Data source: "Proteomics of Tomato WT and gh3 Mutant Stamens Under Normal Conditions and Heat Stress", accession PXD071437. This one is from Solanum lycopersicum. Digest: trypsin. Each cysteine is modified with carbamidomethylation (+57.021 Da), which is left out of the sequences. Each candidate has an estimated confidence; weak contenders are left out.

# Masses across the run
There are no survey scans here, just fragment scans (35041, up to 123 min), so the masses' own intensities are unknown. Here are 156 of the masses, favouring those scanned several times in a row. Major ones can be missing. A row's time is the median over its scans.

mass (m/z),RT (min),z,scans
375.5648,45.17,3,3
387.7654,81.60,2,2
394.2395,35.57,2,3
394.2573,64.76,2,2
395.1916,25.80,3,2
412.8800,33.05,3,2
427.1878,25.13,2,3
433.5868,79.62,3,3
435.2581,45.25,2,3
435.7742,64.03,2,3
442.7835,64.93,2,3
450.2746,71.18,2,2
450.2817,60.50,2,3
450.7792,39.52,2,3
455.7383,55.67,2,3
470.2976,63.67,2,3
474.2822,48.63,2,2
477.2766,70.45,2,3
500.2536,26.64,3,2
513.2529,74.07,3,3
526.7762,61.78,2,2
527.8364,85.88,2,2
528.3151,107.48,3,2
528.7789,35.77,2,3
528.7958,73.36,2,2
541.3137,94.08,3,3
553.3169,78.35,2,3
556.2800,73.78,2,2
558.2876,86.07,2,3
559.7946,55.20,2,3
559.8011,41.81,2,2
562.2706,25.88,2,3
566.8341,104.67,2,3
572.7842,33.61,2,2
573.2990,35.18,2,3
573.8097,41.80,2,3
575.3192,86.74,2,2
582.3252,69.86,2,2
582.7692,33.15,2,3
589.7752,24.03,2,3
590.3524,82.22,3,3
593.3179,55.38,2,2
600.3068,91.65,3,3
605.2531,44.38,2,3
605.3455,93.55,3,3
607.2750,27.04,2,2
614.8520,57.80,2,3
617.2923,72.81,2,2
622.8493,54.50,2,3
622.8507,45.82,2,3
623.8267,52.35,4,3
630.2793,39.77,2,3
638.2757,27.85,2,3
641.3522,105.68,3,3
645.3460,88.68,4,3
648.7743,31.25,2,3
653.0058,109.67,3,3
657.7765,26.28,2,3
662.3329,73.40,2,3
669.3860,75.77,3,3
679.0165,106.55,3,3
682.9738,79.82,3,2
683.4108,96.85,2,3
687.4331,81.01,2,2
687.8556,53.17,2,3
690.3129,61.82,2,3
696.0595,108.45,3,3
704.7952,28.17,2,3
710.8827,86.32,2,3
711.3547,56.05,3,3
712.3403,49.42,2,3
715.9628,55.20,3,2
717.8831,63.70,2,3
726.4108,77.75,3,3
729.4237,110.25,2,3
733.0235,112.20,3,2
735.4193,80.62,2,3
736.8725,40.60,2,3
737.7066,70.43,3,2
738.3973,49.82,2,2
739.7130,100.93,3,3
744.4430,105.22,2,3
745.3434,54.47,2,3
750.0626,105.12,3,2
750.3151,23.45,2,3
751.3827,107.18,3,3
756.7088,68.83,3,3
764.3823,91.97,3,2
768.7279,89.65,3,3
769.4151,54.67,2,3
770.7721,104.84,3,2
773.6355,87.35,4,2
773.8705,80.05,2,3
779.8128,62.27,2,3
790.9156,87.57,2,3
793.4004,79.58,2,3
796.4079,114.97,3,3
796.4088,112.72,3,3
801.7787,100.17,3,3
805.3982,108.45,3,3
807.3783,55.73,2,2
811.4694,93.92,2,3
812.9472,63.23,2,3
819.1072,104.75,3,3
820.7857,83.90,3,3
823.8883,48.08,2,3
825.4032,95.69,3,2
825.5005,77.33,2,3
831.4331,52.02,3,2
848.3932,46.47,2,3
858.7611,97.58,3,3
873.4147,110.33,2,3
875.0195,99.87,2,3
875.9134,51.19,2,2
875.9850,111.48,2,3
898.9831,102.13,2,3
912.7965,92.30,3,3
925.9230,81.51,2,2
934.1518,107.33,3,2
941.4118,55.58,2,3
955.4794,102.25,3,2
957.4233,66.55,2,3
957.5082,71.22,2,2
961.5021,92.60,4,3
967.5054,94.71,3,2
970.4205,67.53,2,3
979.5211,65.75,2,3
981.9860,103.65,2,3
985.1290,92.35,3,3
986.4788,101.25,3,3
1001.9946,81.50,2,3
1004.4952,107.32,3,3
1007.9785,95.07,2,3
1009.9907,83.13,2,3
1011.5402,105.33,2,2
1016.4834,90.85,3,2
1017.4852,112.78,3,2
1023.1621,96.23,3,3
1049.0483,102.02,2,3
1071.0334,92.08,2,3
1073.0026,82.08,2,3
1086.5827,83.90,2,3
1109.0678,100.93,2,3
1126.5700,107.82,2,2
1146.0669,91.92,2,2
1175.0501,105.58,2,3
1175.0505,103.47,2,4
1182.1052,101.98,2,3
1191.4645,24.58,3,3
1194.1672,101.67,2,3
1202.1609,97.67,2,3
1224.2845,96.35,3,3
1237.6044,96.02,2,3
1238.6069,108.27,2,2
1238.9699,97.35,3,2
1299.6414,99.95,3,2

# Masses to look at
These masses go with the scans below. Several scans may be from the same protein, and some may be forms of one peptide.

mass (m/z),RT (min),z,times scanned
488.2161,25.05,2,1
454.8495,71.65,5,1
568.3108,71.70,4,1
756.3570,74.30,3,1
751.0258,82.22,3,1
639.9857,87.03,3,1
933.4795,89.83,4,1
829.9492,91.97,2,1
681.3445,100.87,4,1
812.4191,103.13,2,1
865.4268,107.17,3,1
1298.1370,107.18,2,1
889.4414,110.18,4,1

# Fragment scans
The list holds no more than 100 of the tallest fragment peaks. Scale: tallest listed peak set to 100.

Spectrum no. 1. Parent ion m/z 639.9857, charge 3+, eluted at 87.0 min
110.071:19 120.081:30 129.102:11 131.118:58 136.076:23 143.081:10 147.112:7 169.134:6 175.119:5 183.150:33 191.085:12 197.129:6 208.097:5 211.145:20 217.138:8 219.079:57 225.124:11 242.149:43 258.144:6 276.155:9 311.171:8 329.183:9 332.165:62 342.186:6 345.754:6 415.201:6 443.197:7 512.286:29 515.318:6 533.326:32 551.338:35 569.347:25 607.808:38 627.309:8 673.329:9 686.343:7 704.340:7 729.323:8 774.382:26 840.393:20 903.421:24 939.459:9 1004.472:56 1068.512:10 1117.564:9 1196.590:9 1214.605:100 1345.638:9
Best candidate: LQSMLMPLTEFDHVEK (confident)
Peak identities: 1214.605 y10 | 332.165 int SML | 219.079 int SM | 1004.472 y8 | 242.149 b2 | 607.808 y10^2+ | 183.150 int PL-CO | 120.081 immonium F | 512.286 y4 | 774.382 y6 | 903.421 y7 | 211.145 int PL | 110.071 immonium H | 191.085 int SM-CO | 225.124 b2-NH3 | 129.102 y1-H2O | 1117.564 y9 | 1345.638 y11 | 1196.590 y10-H2O | 673.329 y11^2+ | 329.183 b3 | 276.155 y2 | 627.309 y5 | 311.171 b3-H2O | 704.340 b6 | 147.112 y1 | 686.343 b6-H2O | 443.197 b4-NH3 | 342.186 int LMP | 258.144 y2-H2O

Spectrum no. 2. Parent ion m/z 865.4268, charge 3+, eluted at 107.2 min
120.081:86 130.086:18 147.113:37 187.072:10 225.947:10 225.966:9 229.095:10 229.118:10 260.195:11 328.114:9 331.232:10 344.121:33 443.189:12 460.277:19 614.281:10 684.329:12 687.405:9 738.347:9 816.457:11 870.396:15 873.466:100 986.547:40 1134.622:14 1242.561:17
Best candidate: NNDVQLADFVESEFLGEQVEAIK (confident)
Peak identities: 873.466 y8 | 120.081 immonium F | 986.547 y9 | 147.113 y1 | 344.121 b3 | 460.277 y4 | 130.086 y1-NH3 | 870.396 b8 | 443.189 b4 | 684.329 b6 | 260.195 y2 | 816.457 y7 | 331.232 y3 | 229.118 int VE | 187.072 int AD | 229.095 b2 | 687.405 y6 | 738.347 b7-NH3

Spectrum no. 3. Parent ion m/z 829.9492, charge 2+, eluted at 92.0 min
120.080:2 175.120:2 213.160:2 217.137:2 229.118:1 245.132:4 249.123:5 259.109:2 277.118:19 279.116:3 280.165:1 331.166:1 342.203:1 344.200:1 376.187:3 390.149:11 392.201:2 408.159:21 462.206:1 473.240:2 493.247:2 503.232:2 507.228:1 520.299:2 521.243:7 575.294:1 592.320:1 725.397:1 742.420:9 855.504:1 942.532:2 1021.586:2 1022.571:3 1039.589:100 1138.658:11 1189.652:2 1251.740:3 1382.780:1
Best candidate: EFMLVPSLPQASLAR (confident)
Peak identities: 1039.589 y10 | 408.159 b3 | 277.118 b2 | 1138.658 y11 | 390.149 b3-H2O | 742.420 y7 | 521.243 b4 | 249.123 a2 | 245.132 int ML | 1251.740 y12 | 279.116 int FM | 1022.571 y10-NH3 | 493.247 a4 | 217.137 int ML-CO | 120.080 immonium F | 1021.586 y10-H2O | 942.532 y9 | 392.201 int FML | 175.120 y1 | 213.160 int LV | 259.109 b2-H2O | 503.232 b4-H2O | 520.299 y10^2+ | 855.504 y8 | 344.200 int MLV | 725.397 y7-NH3 | 1382.780 y13

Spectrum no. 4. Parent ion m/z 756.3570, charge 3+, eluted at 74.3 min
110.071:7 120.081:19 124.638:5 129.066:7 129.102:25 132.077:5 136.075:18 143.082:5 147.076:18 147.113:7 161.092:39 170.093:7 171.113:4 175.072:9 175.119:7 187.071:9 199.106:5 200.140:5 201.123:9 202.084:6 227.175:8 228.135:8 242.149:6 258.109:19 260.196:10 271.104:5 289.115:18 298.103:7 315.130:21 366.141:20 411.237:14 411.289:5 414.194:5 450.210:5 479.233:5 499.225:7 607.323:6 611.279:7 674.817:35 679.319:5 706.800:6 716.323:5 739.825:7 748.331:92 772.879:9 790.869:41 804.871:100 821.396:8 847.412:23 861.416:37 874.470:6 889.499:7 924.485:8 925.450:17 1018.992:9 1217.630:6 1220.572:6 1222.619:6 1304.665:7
Best candidate: VGQGHGVWHFDQM(+15.99)LLQEGAAA (fairly confident)
Peak identities: 804.871 b14^2+ | 748.331 b13^2+ | 161.092 y2 | 861.416 b15^2+ | 674.817 b12^2+ | 129.102 a2 | 315.130 int QEG | 120.081 immonium F | 258.109 int QE | 925.450 b16^2+ | 187.071 int EG | 227.175 int LL | 821.396 b8 | 739.825 b13-NH3^2+ | 129.066 int GA | 110.071 immonium H | 1220.572 b11 | 242.149 int LQ | 479.233 b5 | 143.082 y2-H2O

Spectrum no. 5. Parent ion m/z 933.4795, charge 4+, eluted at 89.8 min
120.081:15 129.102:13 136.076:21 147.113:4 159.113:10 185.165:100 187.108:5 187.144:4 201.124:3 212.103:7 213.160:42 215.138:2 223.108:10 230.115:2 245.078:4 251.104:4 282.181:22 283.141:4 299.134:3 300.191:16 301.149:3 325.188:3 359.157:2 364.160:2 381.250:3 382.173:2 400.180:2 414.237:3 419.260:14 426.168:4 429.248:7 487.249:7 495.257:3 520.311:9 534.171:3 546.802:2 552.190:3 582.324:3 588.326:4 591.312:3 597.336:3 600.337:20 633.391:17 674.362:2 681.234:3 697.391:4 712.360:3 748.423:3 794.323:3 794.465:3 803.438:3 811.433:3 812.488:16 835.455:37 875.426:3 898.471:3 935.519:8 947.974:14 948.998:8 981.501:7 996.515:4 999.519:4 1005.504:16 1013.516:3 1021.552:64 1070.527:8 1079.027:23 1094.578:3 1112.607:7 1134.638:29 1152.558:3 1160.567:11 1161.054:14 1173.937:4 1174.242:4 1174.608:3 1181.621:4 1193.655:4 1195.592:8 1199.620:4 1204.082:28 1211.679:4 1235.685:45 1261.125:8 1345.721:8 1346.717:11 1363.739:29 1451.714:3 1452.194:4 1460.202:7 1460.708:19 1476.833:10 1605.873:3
Best candidate: none found

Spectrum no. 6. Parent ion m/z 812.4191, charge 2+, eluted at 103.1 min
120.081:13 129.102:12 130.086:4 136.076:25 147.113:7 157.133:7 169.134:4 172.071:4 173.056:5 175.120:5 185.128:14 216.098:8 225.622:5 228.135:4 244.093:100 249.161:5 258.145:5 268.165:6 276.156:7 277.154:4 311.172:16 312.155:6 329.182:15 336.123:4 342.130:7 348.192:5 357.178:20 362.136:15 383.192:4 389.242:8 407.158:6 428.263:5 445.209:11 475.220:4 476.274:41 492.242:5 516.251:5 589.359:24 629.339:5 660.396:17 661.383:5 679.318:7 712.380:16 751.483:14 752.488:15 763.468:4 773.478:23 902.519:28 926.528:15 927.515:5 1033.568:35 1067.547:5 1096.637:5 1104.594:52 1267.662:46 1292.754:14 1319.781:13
Best candidate: GDALYAMELALSLEK (confident)
Peak identities: 244.093 b3 | 1104.594 y10 | 1267.662 y11 | 476.274 y4 | 1033.568 y9 | 902.519 y8 | 136.076 immonium Y | 589.359 y5 | 773.478 y7 | 357.178 b4 | 660.396 y6 | 329.182 a4 | 185.128 int AL | 129.102 y1-H2O | 445.209 int AMEL | 216.098 a3 | 389.242 y3 | 147.113 y1 | 157.133 int AL-CO | 276.156 y2 | 348.192 int ALY | 249.161 int LY-CO | 258.145 y2-H2O | 173.056 b2 | 130.086 y1-NH3 | 277.154 int LY

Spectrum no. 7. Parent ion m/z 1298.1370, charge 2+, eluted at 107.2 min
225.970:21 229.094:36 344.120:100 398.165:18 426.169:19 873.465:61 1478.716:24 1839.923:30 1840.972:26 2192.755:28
Best candidate: NNDVQLADFVESEFLGEQVEAIK as its M+1 isotope (tentative)
Peak identities: 344.120 b3 | 873.465 y8 | 229.094 b2 | 1839.923 y16 | 1478.716 y13 | 426.169 b4-NH3

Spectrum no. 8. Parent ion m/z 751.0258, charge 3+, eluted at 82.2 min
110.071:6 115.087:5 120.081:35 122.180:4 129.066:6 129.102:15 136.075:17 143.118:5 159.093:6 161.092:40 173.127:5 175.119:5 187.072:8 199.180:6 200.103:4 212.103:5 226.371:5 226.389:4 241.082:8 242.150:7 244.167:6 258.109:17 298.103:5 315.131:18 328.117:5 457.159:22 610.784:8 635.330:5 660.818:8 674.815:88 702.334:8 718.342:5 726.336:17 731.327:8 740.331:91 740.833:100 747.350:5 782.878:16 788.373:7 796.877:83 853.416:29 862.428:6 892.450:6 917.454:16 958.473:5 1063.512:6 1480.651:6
Against scan 4, the neutral mass is about 15.99 Da lighter. Recurring here: that scan's b12^2+ and y2. Shifted by that mass, divided by the ion's charge: scan 4's b13^2+ to 740.331, b14^2+ to 796.877, b15^2+ to 853.416, b16^2+ to 917.454.
Best candidate: VGQGHGVWHFDQMLLQEGAAA (fairly confident)
Peak identities: 740.833 b13^2+ isotope | 740.331 b13^2+ | 674.815 b12^2+ | 796.877 b14^2+ | 161.092 y2 | 120.081 immonium F | 853.416 b15^2+ | 315.131 int QEG | 258.109 int QE | 917.454 b16^2+ | 129.102 a2 | 610.784 b11^2+ | 731.327 b13-H2O^2+ | 187.072 int EG | 788.373 b14-NH3^2+ | 242.150 int LQ | 129.066 int GA | 159.093 immonium W | 110.071 immonium H | 958.473 b9 | 635.330 b7 | 200.103 int GAA

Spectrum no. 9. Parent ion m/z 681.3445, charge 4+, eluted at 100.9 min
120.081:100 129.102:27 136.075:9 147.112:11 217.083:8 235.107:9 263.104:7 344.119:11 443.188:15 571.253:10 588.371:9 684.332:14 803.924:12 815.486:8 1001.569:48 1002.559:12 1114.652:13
Relative to scan 2, the neutral mass is about 128.09 Da heavier. The peaks in common include that scan's b3, b4, b6 and y1. Moved by the same mass: that scan's y4 to 588.371 (y5 here), y6 to 815.486 (y7 here), y8 to 1001.569 (y9 here), y9 to 1114.652 (y10 here).
Best candidate: NNDVQLADFVESEFLGEQVEAIKK (fairly confident)
Peak identities: 120.081 immonium F | 1001.569 y9 | 129.102 y1-H2O | 443.188 b4 | 684.332 b6 | 1114.652 y10 | 803.924 y14^2+ | 344.119 b3 | 147.112 y1 | 571.253 b5 | 588.371 y5 | 235.107 int DF-CO | 217.083 int ES | 815.486 y7 | 263.104 int DF

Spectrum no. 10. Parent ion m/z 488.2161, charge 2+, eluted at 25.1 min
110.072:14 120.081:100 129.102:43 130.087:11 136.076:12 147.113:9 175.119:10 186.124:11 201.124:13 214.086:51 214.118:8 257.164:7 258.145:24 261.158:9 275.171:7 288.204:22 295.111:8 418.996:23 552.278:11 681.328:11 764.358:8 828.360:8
Best candidate: FM(+15.99)EYQNK (confident)
Peak identities: 120.081 immonium F | 129.102 y1-H2O | 136.076 immonium Y | 681.328 y5 | 130.087 y1-NH3 | 552.278 y4 | 147.113 y1 | 261.158 y2 | 828.360 y6 | 295.111 b2 | 764.358 y6-CH4SO

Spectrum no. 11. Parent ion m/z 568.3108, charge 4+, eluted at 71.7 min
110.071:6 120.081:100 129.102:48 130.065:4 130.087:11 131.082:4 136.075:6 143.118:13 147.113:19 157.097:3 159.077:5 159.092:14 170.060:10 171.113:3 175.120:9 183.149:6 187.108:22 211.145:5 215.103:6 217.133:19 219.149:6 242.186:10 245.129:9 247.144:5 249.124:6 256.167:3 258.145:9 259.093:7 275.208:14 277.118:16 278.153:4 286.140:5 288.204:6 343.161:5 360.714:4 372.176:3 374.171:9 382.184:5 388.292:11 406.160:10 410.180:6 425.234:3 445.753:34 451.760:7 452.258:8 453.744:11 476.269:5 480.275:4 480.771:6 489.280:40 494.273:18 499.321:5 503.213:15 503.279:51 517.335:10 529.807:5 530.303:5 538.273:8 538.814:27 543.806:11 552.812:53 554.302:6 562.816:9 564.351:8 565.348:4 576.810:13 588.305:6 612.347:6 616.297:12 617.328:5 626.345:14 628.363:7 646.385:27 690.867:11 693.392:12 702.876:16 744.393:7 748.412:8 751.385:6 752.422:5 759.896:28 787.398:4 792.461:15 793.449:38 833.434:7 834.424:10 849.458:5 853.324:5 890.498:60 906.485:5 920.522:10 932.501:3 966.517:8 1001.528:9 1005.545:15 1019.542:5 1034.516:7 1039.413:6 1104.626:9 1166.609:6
Best candidate: GTNHKPLTGVVFEPFEELKK (confident)
Peak identities: 120.081 immonium F | 890.498 y7 | 552.812 b11^2+ | 503.279 b10^2+ | 129.102 y1-H2O | 793.449 y6 | 445.753 y7^2+ | 147.113 y1 | 217.133 int PF-CO | 494.273 b10-H2O^2+ | 702.876 y12-NH3^2+ | 277.118 int FE | 503.213 int EPFE | 1005.545 b10 | 626.345 b12^2+ | 275.208 y2 | 616.297 int PFEEL | 130.087 y1-NH3 | 543.806 b11-H2O^2+ | 690.867 b13^2+ | 453.744 b9^2+ | 388.292 y3 | 242.186 int LK | 517.335 y4 | 406.160 int FEE | 1104.626 b11 | 245.129 int PF | 374.171 int FEP | 258.145 int TGV | 1001.528 y8-H2O | 538.273 b5 | 748.412 b7 | 628.363 y5-H2O | 744.393 int PFEELK | 259.093 int EE | 219.149 int VF-CO | 1166.609 y9 | 249.124 int FE-CO | 183.149 int PL-CO | 410.180 b4 | 110.071 immonium H | 1019.542 y8 | 159.077 b2 | 499.321 y4-H2O | 382.184 a4 | 906.485 b9 | 247.144 int VF | 211.145 int PL | 849.458 b8 | 131.082 a2 | 157.097 int GV | 425.234 b8^2+ | 372.176 int EEL | 256.167 int GVV

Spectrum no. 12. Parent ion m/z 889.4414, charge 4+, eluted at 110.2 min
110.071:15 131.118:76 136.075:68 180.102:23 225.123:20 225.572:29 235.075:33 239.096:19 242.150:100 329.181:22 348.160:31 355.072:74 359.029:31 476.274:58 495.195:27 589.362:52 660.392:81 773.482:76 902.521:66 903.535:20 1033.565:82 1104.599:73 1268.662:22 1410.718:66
Against scan 6, the neutral mass is about 1930.91 Da heavier. Shared peaks include scan 6's y4, y5, y6, y7, y8, y9 and y10.
Best candidate: LQSM(+15.99)LM(+15.99)PLTEFDHVEKGDALYAMELALSLEK (fairly confident)
Peak identities: 242.150 b2 | 1033.565 y9 | 660.392 y6 | 773.482 y7 | 1104.599 y10 | 136.075 immonium Y | 902.521 y8 | 476.274 y4 | 589.362 y5 | 235.075 int SM(+15.99) | 348.160 int SM(+15.99)L | 495.195 int SM(+15.99)LM(+15.99) | 329.181 b3 | 225.123 b2-NH3 | 110.071 immonium H

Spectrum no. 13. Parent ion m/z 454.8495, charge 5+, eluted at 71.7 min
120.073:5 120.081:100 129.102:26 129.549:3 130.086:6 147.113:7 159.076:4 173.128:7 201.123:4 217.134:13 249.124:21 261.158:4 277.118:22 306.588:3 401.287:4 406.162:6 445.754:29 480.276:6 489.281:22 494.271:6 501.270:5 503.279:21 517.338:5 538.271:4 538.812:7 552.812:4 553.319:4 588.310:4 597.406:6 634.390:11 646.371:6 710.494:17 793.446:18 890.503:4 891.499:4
The same neutral mass as scan 11, in a different charge state and at about the same time. Shared peaks include scan 11's b5, b10^2+, b11^2+, y1, y4, y6, y7 and y7^2+.
Best candidate: GTNHKPLTGVVFEPFEELKK (fairly confident)
Peak identities: 120.081 immonium F | 445.754 y7^2+ | 129.102 y1-H2O | 277.118 int FE | 503.279 b10^2+ | 249.124 int FE-CO | 793.446 y6 | 147.113 y1 | 130.086 y1-NH3 | 406.162 int FEE | 646.371 y5 | 494.271 b10-H2O^2+ | 501.270 y8-H2O^2+ | 517.338 y4 | 891.499 y7 isotope | 552.812 b11^2+ | 553.319 b11^2+ isotope | 159.076 b2 | 890.503 y7 | 538.271 b5

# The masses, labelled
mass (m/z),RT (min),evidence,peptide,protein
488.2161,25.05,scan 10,FM(+15.99)EYQNK,Ferritin (A0A3Q7GSZ7)
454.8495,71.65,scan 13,GTNHKPLTGVVFEPFEELKK,Ferritin (A0A3Q7GSZ7)
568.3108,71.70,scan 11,GTNHKPLTGVVFEPFEELKK,Ferritin (A0A3Q7GSZ7)
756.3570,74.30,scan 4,VGQGHGVWHFDQM(+15.99)LLQEGAAA,Ferritin (A0A3Q7GSZ7)
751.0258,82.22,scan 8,VGQGHGVWHFDQMLLQEGAAA,Ferritin (A0A3Q7GSZ7)
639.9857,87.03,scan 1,LQSMLMPLTEFDHVEK,Ferritin (A0A3Q7GSZ7)
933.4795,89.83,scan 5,unassigned,-
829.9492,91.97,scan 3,EFMLVPSLPQASLAR,Ferritin (A0A3Q7GSZ7)
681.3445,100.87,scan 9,NNDVQLADFVESEFLGEQVEAIKK,Ferritin (A0A3Q7GSZ7)
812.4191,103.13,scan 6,GDALYAMELALSLEK,Ferritin (A0A3Q7GSZ7)
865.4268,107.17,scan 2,NNDVQLADFVESEFLGEQVEAIK,Ferritin (A0A3Q7GSZ7)
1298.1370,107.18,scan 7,NNDVQLADFVESEFLGEQVEAIK as its M+1 isotope (uncertain),"Ferritin (A0A3Q7GSZ7), if the peptide is right"
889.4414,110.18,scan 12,LQSM(+15.99)LM(+15.99)PLTEFDHVEKGDALYAMELALSLEK,Ferritin (A0A3Q7GSZ7)

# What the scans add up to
- Scans 1, 2, 3, 4, 6, 8, 9, 10, 11, 12 and 13: 9 peptides of Ferritin (LOC104647958, A0A3Q7GSZ7). These scans cover residues 44-78, 138-144, 151-181, 197-220 and 231-251 of its 251 residues. Scan 7 may belong here too.